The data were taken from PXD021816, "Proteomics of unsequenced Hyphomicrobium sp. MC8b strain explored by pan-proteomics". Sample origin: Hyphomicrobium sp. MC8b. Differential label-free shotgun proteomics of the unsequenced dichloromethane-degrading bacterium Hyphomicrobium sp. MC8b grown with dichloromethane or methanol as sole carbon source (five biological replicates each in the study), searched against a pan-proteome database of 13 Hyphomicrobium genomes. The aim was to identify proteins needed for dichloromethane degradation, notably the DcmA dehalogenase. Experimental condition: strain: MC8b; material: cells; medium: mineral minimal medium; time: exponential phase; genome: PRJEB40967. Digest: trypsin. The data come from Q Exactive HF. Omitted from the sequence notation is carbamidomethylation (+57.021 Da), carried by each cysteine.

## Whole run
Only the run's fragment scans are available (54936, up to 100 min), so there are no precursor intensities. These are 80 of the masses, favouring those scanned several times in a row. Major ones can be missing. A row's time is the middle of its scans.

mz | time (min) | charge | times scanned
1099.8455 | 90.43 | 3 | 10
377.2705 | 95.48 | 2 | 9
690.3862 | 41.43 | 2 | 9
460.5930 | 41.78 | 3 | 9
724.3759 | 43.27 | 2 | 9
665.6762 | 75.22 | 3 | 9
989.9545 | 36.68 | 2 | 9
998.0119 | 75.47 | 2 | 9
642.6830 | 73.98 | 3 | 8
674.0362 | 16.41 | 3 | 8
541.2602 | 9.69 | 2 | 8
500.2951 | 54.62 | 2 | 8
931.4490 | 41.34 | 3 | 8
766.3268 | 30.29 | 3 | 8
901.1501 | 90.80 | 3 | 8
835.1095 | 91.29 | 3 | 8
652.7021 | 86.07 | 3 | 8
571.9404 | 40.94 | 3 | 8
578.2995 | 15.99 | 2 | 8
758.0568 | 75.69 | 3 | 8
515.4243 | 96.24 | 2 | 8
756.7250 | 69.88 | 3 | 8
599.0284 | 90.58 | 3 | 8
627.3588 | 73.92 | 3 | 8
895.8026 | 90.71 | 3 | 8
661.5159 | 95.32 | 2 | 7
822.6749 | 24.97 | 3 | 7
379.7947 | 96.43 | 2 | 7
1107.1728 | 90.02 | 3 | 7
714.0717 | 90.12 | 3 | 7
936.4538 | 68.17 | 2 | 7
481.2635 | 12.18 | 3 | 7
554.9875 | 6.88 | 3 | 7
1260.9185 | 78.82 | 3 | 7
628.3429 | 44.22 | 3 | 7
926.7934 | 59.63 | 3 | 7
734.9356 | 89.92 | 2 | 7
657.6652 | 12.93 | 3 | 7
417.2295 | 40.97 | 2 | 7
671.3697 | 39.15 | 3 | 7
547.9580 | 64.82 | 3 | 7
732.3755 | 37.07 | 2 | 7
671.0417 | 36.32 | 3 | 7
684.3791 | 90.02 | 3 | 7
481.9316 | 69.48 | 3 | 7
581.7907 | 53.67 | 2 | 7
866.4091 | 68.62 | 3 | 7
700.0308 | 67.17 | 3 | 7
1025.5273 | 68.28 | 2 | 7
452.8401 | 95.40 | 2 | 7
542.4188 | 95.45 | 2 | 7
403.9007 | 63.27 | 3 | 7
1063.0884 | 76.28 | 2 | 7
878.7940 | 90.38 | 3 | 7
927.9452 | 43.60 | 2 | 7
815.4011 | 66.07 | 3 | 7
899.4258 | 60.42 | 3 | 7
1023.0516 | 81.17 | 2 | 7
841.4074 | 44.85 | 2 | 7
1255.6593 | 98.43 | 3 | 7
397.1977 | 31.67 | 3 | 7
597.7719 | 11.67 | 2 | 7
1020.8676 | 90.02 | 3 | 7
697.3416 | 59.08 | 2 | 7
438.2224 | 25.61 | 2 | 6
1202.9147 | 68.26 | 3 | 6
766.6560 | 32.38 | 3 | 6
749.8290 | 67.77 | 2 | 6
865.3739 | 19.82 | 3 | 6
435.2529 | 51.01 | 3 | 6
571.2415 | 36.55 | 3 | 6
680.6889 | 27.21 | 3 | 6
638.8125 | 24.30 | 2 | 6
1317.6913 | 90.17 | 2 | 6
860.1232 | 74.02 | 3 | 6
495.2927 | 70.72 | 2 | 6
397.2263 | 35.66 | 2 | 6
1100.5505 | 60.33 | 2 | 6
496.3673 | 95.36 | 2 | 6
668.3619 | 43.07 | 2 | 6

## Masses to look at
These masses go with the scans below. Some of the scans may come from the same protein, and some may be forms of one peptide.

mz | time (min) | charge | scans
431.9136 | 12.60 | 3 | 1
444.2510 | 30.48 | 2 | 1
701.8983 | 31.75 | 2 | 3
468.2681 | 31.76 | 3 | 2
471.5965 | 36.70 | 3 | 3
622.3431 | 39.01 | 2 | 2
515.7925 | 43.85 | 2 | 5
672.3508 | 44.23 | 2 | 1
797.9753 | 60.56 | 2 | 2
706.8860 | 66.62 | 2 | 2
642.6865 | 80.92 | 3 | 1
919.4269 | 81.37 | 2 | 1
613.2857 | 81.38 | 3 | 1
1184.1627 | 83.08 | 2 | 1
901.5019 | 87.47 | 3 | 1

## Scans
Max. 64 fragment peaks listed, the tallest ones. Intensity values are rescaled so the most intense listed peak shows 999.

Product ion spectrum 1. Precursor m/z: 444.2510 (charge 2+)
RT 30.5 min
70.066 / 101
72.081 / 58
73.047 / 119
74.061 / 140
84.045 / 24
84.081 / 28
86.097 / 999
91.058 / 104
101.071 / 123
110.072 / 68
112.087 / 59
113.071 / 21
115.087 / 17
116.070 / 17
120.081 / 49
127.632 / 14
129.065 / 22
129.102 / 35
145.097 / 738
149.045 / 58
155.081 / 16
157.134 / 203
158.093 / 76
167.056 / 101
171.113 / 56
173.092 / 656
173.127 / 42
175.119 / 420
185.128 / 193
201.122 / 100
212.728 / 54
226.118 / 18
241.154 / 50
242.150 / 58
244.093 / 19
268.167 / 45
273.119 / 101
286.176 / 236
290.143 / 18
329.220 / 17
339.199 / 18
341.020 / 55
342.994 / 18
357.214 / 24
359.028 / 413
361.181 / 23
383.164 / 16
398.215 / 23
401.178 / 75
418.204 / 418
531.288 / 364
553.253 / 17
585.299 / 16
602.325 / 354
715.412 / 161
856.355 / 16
Explained peaks: 175.119 y1 +R; 290.143 y2 +D; 361.181 y3 +A; 418.204 y4 +G; 531.288 y5 +I; 602.325 y6 +A; 715.412 y7 +L; 173.092 b2 +TA; 286.176 b3 +L; 357.214 b4 +A; 158.093 y1-NH3; 273.119 y2-NH3; 401.178 y4-NH3; 585.299 y6-NH3; 155.081 b2-H2O; 268.167 b3-H2O; 339.199 b4-H2O; 74.061 a1; 145.097 a2; 329.220 a4; 101.071 GA-CO internal; 129.065 GA internal; 157.134 AL-CO internal; 171.113 IG internal; 185.128 AL internal; 242.150 AIG internal; 244.093 GAD internal; 86.097 imm(L/I); 112.087 imm(R-NH3)
Best hit: TALAIGADR (very strong)
Protein: Electron transfer flavoprotein subunit beta (SAMN04488557_3624, A0A1I7NU64, Hyphomicrobium facile)

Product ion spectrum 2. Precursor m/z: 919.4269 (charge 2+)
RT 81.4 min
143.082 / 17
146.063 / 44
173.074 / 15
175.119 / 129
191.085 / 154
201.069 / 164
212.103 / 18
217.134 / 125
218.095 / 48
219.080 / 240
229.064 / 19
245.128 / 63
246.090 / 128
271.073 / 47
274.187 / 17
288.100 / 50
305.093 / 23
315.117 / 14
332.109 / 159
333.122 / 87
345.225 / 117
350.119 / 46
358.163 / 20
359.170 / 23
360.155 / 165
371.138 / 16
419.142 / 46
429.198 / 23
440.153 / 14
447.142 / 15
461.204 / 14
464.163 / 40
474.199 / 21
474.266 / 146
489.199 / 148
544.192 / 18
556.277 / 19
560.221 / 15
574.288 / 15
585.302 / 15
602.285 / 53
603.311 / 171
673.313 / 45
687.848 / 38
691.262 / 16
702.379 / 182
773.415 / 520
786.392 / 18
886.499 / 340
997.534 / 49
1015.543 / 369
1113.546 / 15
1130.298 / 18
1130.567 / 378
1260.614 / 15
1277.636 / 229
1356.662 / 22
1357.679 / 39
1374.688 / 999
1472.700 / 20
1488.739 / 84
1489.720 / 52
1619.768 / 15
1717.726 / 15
Explained peaks: 175.119 y1 +R; 274.187 y2 +V; 345.225 y3 +A; 474.266 y4 +E; 603.311 y5 +E; 702.379 y6 +V; 773.415 y7 +A; 886.499 y8 +I; 1015.543 y9 +E; 1130.567 y10 +D; 1277.636 y11 +F; 1374.688 y12 +P; 687.848 y12++; 1488.739 y13 +N; 1619.768 y14 +M; 219.080 b2 +MS; 350.119 b3 +M; 464.163 b4 +N; 585.302 y5-H2O; 997.534 y9-H2O; 1113.546 y10-NH3; 1260.614 y11-NH3; 201.069 b2-H2O; 332.109 b3-H2O; 544.192 b5-NH3; 691.262 b6-NH3; 191.085 a2; 212.103 NP internal; 217.134 PF-CO internal; 218.095 MN-CO internal; 245.128 PF internal; 246.090 MN internal; 333.122 SMN internal; 358.163 DEI internal; 359.170 NPF internal; 360.155 PFD internal; 429.198 DEIA internal; 474.199 NPFD internal; 489.199 PFDE internal; 602.285 PFDEI internal
Best hit: MSMNPFDEIAVEEAVR (very strong)
Protein: a variant or close relative of Electron transfer flavoprotein subunit beta (SAMN04488557_3624, A0A1I7NU64, Hyphomicrobium facile)

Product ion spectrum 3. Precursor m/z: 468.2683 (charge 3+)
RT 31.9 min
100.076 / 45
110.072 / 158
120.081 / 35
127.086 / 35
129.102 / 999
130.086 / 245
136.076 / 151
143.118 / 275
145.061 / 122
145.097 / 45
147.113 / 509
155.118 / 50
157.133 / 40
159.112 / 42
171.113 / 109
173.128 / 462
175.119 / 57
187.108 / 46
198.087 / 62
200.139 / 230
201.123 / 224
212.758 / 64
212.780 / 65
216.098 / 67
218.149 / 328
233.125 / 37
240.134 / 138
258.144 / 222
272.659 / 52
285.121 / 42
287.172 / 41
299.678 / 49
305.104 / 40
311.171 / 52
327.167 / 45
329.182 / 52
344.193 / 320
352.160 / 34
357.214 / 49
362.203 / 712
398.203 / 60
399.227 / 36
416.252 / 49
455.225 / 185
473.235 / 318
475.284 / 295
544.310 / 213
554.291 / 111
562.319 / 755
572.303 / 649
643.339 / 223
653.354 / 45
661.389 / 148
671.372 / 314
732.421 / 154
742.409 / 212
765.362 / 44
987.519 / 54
Explained peaks: 147.113 y1 +K; 218.149 y2 +A; 362.203 y4 +GS; 475.284 y5 +I; 562.319 y6 +S; 661.389 y7 +V; 732.421 y8 +A; 416.252 y9++ +V; 145.061 b2 +SG; 216.098 b3 +A; 344.193 b4 +K; 473.235 b5 +E; 572.303 b6 +V; 671.372 b7 +V; 742.409 b8 +A; 129.102 y1-H2O; 130.086 y1-NH3; 200.139 y2-H2O; 201.123 y2-NH3; 287.172 y3-H2O; 544.310 y6-H2O; 272.659 y6-H2O++; 198.087 b3-H2O; 327.167 b4-NH3; 455.225 b5-H2O; 554.291 b6-H2O; 143.118 VA-CO internal; 159.112 VS-CO internal; 171.113 VA internal; 187.108 VS internal; 240.134 KE-H2O internal; 258.144 KE internal; 311.171 AKE-H2O internal; 329.182 AKE internal; 357.214 KEV internal
Best hit: SGAKEVVAVSIGSAK (very strong)
Protein: Electron transfer flavoprotein subunit beta (SAMN04488557_3624, A0A1I7NU64, Hyphomicrobium facile)

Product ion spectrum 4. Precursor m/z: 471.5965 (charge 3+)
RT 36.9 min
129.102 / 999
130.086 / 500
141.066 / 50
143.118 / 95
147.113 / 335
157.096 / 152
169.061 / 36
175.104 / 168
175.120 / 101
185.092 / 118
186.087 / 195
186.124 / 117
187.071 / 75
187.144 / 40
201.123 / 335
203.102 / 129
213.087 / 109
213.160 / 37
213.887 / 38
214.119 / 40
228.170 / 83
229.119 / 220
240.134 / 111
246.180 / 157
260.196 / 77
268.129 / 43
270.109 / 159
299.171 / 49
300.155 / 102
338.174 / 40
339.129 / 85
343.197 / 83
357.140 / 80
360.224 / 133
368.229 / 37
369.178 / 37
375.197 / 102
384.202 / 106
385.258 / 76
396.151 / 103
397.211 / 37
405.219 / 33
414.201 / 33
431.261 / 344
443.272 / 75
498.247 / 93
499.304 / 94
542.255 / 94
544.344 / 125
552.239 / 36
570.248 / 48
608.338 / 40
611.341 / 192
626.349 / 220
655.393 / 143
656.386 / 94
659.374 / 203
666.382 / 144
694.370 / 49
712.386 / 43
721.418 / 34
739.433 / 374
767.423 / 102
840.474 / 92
Explained peaks: 147.113 y1 +K; 246.180 y2 +V; 360.224 y3 +N; 431.261 y4 +A; 544.344 y5 +L; 659.374 y6 +D; 228.170 b2 +VK; 129.102 y1-H2O; 130.086 y1-NH3; 343.197 y3-NH3; 240.134 b5-H2O++; 270.109 PDG internal; 299.171 LAN internal; 300.155 DLA internal; 357.140 PDGS internal
Best hit: VKPDGSGIDLANVK (very strong)
Protein: Electron transfer flavoprotein subunit beta (SAMN04488557_3624, A0A1I7NU64, Hyphomicrobium facile)

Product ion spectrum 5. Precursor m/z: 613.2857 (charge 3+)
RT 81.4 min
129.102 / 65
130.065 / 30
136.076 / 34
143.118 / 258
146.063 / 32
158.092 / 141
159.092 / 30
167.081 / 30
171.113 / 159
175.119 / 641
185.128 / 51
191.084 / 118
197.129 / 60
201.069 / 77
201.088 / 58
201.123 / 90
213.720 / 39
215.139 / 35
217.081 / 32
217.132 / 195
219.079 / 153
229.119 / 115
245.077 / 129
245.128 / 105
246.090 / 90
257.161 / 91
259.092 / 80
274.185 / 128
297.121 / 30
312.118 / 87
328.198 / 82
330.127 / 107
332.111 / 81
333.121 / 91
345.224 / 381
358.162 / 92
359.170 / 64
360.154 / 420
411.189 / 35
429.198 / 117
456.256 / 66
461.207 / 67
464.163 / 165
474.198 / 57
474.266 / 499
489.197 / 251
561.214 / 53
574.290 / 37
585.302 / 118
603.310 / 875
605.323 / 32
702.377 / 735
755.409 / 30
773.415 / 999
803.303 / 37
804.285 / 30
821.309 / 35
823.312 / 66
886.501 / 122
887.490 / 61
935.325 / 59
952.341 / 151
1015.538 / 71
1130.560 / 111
Same neutral mass as scan 2, in a different charge state and at about the same time. The peaks in common include that scan's y3, y4, y5, y6, y7, y8, y9 and y10.
Explained peaks: 175.119 y1 +R; 274.185 y2 +V; 345.224 y3 +A; 474.266 y4 +E; 603.310 y5 +E; 702.377 y6 +V; 773.415 y7 +A; 886.501 y8 +I; 1015.538 y9 +E; 1130.560 y10 +D; 219.079 b2 +MS; 464.163 b4 +MN; 561.214 b5 +P; 823.312 b7 +FD; 952.341 b8 +E; 158.092 y1-NH3; 257.161 y2-NH3; 328.198 y3-NH3; 456.256 y4-H2O; 585.302 y5-H2O; 755.409 y7-H2O; 201.069 b2-H2O; 332.111 b3-H2O; 935.325 b8-NH3; 191.084 a2; 143.118 AV-CO internal; 171.113 AV internal; 185.128 IA internal; 201.088 EA internal; 201.123 VE-CO internal; 217.081 DE-CO internal; 217.132 PF-CO internal; 229.119 VE internal; 245.077 DE internal; 245.128 PF internal; 246.090 MN internal; 259.092 EE internal; 312.118 EEA-H2O internal; 330.127 EEA internal; 333.121 SMN internal; 358.162 DEI internal; 359.170 NPF internal; 360.154 PFD internal; 429.198 DEIA internal; 474.198 NPFD internal; 489.197 PFDE internal
Best hit: MSMNPFDEIAVEEAVR (very strong)
Protein: a variant or close relative of Electron transfer flavoprotein subunit beta (SAMN04488557_3624, A0A1I7NU64, Hyphomicrobium facile)

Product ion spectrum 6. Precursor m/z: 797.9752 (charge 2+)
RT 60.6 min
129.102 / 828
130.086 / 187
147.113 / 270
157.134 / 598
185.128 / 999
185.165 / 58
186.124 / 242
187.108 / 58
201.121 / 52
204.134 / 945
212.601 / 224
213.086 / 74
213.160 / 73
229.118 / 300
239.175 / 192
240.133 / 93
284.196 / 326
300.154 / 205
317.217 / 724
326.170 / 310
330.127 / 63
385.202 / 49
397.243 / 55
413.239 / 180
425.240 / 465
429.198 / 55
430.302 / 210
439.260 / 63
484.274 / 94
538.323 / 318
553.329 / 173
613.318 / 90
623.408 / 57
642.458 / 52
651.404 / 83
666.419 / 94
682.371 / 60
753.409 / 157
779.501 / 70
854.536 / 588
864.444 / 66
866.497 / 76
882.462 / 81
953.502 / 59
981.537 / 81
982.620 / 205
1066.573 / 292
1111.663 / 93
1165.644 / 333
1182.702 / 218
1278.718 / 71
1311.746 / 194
Explained peaks: nothing assigned
Best hit: unidentified

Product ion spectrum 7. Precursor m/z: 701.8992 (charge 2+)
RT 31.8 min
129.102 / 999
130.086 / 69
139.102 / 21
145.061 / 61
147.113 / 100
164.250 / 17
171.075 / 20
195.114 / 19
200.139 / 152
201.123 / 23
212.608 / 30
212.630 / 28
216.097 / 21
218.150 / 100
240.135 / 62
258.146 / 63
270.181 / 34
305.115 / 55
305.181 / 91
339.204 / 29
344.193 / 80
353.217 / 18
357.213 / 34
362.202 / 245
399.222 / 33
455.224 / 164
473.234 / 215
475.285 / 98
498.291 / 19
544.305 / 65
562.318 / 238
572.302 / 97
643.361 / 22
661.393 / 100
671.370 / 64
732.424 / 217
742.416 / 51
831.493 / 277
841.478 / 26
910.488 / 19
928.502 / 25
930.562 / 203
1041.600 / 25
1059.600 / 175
The same neutral mass as scan 3, in a different charge state and at about the same time. The peaks in common include that scan's b8, y1, y2, y4, y5, y6, y7 and y8.
Explained peaks: 147.113 y1 +K; 218.150 y2 +A; 305.181 y3 +S; 362.202 y4 +G; 475.285 y5 +I; 562.318 y6 +S; 661.393 y7 +V; 732.424 y8 +A; 831.493 y9 +V; 930.562 y10 +V; 1059.600 y11 +E; 145.061 b2 +SG; 216.097 b3 +A; 344.193 b4 +K; 473.234 b5 +E; 572.302 b6 +V; 671.370 b7 +V; 742.416 b8 +A; 841.478 b9 +V; 928.502 b10 +S; 1041.600 b11 +I; 129.102 y1-H2O; 130.086 y1-NH3; 200.139 y2-H2O; 201.123 y2-NH3; 544.305 y6-H2O; 455.224 b5-H2O; 910.488 b10-H2O; 240.135 KE-H2O internal; 258.146 KE internal; 270.181 VVA internal; 339.204 KEV-H2O internal; 357.213 KEV internal; 399.222 EVVA internal
Best hit: SGAKEVVAVSIGSAK (very strong)
Protein: Electron transfer flavoprotein subunit beta (SAMN04488557_3624, A0A1I7NU64, Hyphomicrobium facile)

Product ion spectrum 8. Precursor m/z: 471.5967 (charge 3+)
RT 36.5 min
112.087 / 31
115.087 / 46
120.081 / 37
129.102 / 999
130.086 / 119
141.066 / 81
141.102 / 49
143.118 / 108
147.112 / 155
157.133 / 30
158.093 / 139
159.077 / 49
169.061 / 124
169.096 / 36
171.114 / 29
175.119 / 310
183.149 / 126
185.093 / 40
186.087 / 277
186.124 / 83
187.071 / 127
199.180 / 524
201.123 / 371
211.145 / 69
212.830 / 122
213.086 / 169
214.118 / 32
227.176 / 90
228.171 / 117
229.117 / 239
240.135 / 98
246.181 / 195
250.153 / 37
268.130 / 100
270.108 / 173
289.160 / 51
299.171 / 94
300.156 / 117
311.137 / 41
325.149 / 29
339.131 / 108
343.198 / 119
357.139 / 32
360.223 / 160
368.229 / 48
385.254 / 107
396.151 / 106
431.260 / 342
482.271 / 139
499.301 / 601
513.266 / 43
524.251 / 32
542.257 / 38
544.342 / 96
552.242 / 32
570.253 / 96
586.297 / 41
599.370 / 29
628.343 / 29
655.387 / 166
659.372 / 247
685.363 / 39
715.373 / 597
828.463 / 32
Same precursor as scan 4 and at about the same time. Recurring here: scan 4's b2, y1, y2, y3, y4, y5 and y6.
Explained peaks: 147.112 y1 +K; 246.181 y2 +V; 360.223 y3 +N; 431.260 y4 +A; 544.342 y5 +L; 659.372 y6 +D; 228.171 b2 +VK; 129.102 y1-H2O; 130.086 y1-NH3; 343.198 y3-NH3; 211.145 b2-NH3; 240.135 b5-H2O++
Best hit: VKPDGSGIDLANVK (very strong)
Protein: Electron transfer flavoprotein subunit beta (SAMN04488557_3624, A0A1I7NU64, Hyphomicrobium facile)

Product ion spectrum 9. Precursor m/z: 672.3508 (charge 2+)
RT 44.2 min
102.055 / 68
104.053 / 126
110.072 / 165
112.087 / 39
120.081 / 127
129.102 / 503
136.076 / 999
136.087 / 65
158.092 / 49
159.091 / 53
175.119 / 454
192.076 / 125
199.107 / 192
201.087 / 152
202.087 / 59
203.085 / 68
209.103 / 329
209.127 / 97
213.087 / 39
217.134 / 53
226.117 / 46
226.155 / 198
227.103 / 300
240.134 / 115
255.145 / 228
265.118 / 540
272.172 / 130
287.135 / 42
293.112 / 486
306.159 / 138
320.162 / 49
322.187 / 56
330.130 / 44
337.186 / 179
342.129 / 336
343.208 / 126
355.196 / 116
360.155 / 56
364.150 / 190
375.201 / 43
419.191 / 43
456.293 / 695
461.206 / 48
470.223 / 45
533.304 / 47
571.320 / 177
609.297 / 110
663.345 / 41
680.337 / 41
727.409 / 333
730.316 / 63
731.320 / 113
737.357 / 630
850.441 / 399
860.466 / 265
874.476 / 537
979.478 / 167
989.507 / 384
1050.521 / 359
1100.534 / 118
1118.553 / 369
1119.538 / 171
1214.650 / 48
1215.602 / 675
Explained peaks: 175.119 y1 +R; 272.172 y2 +P; 343.208 y3 +A; 456.293 y4 +I; 571.320 y5 +D; 727.409 y7 +GV; 874.476 y8 +F; 989.507 y9 +D; 1118.553 y10 +E; 1215.602 y11 +P; 226.155 b2 +KP; 355.196 b3 +E; 470.223 b4 +D; 158.092 y1-NH3; 255.145 y2-NH3; 1100.534 y10-H2O; 209.127 b2-NH3; 337.186 b3-H2O; 663.345 prec-H2O++; 342.129 PED internal; 419.191 DFGV internal; 102.055 imm(E); 112.087 imm(R-NH3); 120.081 imm(F)
Best hit: KPEDFGVDIAPR (very strong)
Protein: Electron transfer flavoprotein subunit beta (SAMN04488557_3624, A0A1I7NU64, Hyphomicrobium facile)
Probable second peptide in the scan: YEAELGAYAAER [z=2] - 293.112 b2; 364.150 b3; 375.201 y3; 609.297 y5; 680.337 y6; 737.357 y7; 850.441 y8; 979.478 y9; 1050.521 y10

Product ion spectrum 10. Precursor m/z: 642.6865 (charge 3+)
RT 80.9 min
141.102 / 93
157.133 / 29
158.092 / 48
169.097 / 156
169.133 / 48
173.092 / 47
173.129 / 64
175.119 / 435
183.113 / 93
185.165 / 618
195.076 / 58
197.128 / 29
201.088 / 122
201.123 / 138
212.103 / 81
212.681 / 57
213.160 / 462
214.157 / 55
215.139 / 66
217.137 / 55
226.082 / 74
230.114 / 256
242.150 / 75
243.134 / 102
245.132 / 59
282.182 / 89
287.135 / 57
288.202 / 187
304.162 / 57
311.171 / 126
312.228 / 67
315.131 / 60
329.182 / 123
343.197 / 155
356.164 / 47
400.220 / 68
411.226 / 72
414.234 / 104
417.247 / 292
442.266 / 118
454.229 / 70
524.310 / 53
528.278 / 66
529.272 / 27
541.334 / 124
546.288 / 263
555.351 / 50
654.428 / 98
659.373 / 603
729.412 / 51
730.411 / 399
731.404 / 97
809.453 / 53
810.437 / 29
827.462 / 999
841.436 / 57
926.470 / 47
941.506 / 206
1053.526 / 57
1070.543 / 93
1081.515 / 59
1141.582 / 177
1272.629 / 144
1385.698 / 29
Explained peaks: nothing assigned
Best hit: unassigned

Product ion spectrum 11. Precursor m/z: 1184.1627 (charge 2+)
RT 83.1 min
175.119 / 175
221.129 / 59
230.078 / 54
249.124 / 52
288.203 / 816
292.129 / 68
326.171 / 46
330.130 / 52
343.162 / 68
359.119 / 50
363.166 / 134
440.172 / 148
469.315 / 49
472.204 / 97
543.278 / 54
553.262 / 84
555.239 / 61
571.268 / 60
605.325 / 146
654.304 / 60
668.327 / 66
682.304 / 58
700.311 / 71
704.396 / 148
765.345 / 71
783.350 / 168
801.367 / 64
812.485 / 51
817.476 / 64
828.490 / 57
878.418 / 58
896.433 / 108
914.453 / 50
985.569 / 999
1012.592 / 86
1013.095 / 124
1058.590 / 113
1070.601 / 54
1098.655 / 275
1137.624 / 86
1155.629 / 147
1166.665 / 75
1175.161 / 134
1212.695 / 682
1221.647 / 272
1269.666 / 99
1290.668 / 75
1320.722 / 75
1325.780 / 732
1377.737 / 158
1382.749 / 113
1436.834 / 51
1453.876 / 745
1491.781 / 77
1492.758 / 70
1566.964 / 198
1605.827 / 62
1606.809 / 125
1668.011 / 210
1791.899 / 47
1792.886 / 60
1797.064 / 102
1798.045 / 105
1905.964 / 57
Explained peaks: nothing assigned
Best hit: no reliable match

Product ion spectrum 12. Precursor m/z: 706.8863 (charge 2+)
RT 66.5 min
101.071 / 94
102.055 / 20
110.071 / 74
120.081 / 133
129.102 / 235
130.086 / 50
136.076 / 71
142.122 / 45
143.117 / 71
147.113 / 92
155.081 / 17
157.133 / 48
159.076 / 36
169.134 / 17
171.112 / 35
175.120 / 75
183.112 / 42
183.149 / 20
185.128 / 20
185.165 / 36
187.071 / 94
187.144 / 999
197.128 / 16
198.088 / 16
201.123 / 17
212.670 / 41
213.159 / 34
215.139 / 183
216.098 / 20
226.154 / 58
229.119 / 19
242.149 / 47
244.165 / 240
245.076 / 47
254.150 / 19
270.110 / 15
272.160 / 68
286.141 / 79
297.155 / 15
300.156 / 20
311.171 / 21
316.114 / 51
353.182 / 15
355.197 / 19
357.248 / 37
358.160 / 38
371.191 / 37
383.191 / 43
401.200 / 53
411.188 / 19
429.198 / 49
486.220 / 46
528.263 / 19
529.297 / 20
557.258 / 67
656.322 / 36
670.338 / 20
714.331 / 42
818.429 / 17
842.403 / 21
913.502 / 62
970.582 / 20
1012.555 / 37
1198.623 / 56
Explained peaks: 147.113 y1 +K; 244.165 y2 +P; 357.248 y3 +I; 913.502 y8; 1012.555 y9 +V; 1198.623 y11 +GE; 215.139 b2 +TI; 272.160 b3 +G; 401.200 b4 +E; 129.102 y1-H2O; 130.086 y1-NH3; 226.154 y2-H2O; 197.128 b2-H2O; 254.150 b3-H2O; 383.191 b4-H2O; 187.144 a2; 143.117 IG-CO internal; 159.076 GE-CO internal; 171.112 IG internal; 187.071 GE internal; 201.123 EV-CO internal; 229.119 EV internal; 242.149 LQ internal; 245.076 DE internal; 286.141 GEV internal; 300.156 IGE internal; 316.114 ADE internal; 353.182 ELQ-H2O internal; 358.160 DEL internal; 371.191 ELQ internal; 429.198 ADEL internal; 486.220 DELQ internal; 101.071 imm(Q); 102.055 imm(E)
Best hit: TIGEVADELQIPK (very strong)
Protein: MerR HTH family regulatory protein (SAMN04488557_1789, A0A1I7NE68, Hyphomicrobium facile)

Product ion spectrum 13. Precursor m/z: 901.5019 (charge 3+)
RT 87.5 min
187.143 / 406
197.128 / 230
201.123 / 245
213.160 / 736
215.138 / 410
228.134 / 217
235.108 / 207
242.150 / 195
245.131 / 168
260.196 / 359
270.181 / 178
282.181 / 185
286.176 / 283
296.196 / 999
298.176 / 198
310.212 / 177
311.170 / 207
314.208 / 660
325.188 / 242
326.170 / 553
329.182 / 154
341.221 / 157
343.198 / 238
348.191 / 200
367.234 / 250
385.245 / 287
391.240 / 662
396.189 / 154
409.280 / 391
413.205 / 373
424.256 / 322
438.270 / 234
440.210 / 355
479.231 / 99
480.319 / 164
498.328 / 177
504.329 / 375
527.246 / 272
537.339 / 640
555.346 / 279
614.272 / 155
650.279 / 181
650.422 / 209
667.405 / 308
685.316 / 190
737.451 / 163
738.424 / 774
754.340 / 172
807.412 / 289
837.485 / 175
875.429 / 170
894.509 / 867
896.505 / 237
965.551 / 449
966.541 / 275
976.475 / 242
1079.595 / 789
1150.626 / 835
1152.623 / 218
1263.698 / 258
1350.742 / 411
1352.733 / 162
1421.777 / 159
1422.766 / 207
Explained peaks: 260.196 y2 +LK; 391.240 y3 +M; 504.329 y4 +I; 738.424 y6 +AY; 837.485 y7 +V; 894.509 y8 +G; 965.551 y9 +A; 1079.595 y10 +N; 1150.626 y11 +A; 1263.698 y12 +L; 1350.742 y13 +S; 1421.777 y14 +A; 213.160 b2 +VI; 314.208 b3 +T; 498.328 b5 +IA; 555.346 b6 +G; 1352.733 b14; 296.196 b3-H2O; 409.280 b4-H2O; 480.319 b5-H2O; 537.339 b6-H2O; 650.422 b7-H2O; 737.451 b8-H2O; 1422.766 b15-NH3; 187.143 IT-CO internal; 197.128 IT-H2O internal; 201.123 IS internal; 215.138 IT internal; 228.134 AGV internal; 235.108 AY internal; 242.150 IAG internal; 245.131 IM internal; 286.176 TIA internal; 298.176 ISP internal; 326.170 PLD internal; 329.182 AGIS internal; 343.198 TIAG internal; 348.191 AYI internal; 413.205 SPLD internal; 440.210 PLDN internal; 479.231 AYIM internal; 527.246 PLDNS internal
Best hit: VITIAGISPLDNSASLANAGVAYIMLK (very strong)
Protein: Efflux pump membrane transporter (SAMN04488557_2343, A0A1I7NIM2, Hyphomicrobium facile)

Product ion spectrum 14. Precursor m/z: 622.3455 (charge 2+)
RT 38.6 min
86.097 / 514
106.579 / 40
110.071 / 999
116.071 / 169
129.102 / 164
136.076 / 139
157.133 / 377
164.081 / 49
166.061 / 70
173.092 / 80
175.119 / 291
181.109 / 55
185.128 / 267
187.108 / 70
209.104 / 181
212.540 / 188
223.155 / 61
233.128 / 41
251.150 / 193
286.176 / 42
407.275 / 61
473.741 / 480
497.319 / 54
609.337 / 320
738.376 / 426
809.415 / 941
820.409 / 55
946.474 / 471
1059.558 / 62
Explained peaks: 175.119 y1 +R; 609.337 y5; 738.376 y6 +E; 809.415 y7 +A; 946.474 y8 +H; 473.741 y8++; 1059.558 y9 +L; 185.128 b2 +AL; 157.133 a2; 181.109 HA-CO internal; 209.104 HA internal; 223.155 LH-CO internal; 251.150 LH internal; 86.097 imm(L/I); 110.071 imm(H); 136.076 imm(Y)
Best hit: ALLHAEGYTIR (very strong)
Protein: MerR HTH family regulatory protein (SAMN04488557_1789, A0A1I7NE68, Hyphomicrobium facile)

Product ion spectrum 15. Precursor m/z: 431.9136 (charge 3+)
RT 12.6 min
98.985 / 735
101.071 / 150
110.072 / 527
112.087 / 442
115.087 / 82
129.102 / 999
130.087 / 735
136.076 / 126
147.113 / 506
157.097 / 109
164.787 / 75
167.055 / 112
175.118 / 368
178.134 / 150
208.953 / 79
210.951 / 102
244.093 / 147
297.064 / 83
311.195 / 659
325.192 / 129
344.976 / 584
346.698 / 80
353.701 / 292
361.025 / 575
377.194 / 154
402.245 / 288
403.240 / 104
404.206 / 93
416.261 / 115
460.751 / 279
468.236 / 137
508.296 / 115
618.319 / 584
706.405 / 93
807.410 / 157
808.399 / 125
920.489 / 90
Explained peaks: 147.113 y1 +K; 325.192 b5++; 706.405 b6 +G; 353.701 b6++; 403.240 b7++ +V; 920.489 b8 +D; 460.751 b8++; 129.102 y1-H2O; 130.087 y1-NH3; 101.071 imm(Q); 110.072 imm(H); 112.087 imm(R-NH3)
Best hit: ILREHGVDQVK (moderate)
Protein: a variant or close relative of MerR HTH family regulatory protein (SAMN04488557_1789, A0A1I7NE68, Hyphomicrobium facile), if the peptide is right

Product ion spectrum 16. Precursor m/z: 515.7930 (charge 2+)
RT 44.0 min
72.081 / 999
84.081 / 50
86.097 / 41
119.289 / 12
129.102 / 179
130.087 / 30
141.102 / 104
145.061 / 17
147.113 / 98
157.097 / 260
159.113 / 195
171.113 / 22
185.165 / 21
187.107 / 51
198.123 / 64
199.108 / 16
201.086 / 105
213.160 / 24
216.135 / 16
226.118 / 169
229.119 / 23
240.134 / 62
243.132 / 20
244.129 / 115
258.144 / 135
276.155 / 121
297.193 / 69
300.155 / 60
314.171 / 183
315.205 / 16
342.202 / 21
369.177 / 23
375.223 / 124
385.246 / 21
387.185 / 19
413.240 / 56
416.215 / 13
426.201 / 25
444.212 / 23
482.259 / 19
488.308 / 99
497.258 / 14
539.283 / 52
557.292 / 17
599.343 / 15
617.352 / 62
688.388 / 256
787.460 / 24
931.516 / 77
Explained peaks: 147.113 y1 +K; 276.155 y2 +Q(deam); 375.223 y3 +V; 488.308 y4 +L; 617.352 y5 +E; 688.388 y6 +A; 787.460 y7 +V; 931.516 y9 +GS; 157.097 b2 +VG; 244.129 b3 +S; 130.087 y1-NH3; 258.144 y2-H2O; 599.343 y5-H2O; 226.118 b3-H2O; 129.102 a2; 216.135 a3; 145.061 GS internal; 159.113 SV-CO internal; 171.113 VA internal; 185.165 LV-CO internal; 187.107 SV internal; 201.086 AE internal; 213.160 LV internal; 229.119 VQ(deam) internal; 243.132 EL internal; 300.155 VAE internal; 314.171 AEL internal; 342.202 ELV internal; 387.185 SVAE internal; 413.240 VAEL internal; 72.081 imm(V); 84.081 imm(K-NH3); 86.097 imm(L/I)
Best hit: VGSVAELVQ(deam)K (very strong)
Protein: a variant or close relative of Electron transfer flavoprotein subunit beta (SAMN04488557_3624, A0A1I7NU64, Hyphomicrobium facile)

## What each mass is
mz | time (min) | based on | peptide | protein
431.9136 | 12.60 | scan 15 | ILREHGVDQVK (uncertain) | a variant or close relative of MerR HTH family regulatory protein (A0A1I7NE68), if the peptide is right
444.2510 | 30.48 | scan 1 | TALAIGADR | Electron transfer flavoprotein subunit beta (A0A1I7NU64)
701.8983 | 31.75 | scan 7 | SGAKEVVAVSIGSAK | Electron transfer flavoprotein subunit beta (A0A1I7NU64)
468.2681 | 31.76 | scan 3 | SGAKEVVAVSIGSAK | Electron transfer flavoprotein subunit beta (A0A1I7NU64)
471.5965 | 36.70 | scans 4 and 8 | VKPDGSGIDLANVK | Electron transfer flavoprotein subunit beta (A0A1I7NU64)
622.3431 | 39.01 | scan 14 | ALLHAEGYTIR | MerR HTH family regulatory protein (A0A1I7NE68)
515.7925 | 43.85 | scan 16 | VGSVAELVQ(deam)K | a variant or close relative of Electron transfer flavoprotein subunit beta (A0A1I7NU64)
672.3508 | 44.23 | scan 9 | KPEDFGVDIAPR | Electron transfer flavoprotein subunit beta (A0A1I7NU64)
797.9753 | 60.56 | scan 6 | unlabelled | -
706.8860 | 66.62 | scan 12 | TIGEVADELQIPK | MerR HTH family regulatory protein (A0A1I7NE68)
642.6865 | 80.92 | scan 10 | unlabelled | -
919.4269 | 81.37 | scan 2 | MSMNPFDEIAVEEAVR | a variant or close relative of Electron transfer flavoprotein subunit beta (A0A1I7NU64)
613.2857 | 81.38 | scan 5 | MSMNPFDEIAVEEAVR | a variant or close relative of Electron transfer flavoprotein subunit beta (A0A1I7NU64)
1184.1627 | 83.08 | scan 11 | unlabelled | -
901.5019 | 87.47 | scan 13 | VITIAGISPLDNSASLANAGVAYIMLK | Efflux pump membrane transporter (A0A1I7NIM2)

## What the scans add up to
- Scans 1, 2, 3, 4, 5, 7, 8, 9 and 16: 6 peptides of Electron transfer flavoprotein subunit beta (SAMN04488557_3624, A0A1I7NU64, Hyphomicrobium facile) or of its close relatives.
- Scans 12 and 14: 2 peptides of MerR HTH family regulatory protein (SAMN04488557_1789, A0A1I7NE68, Hyphomicrobium facile). These scans cover residues 10-22 and 60-70 of its 175 residues. Scan 15 may belong here too.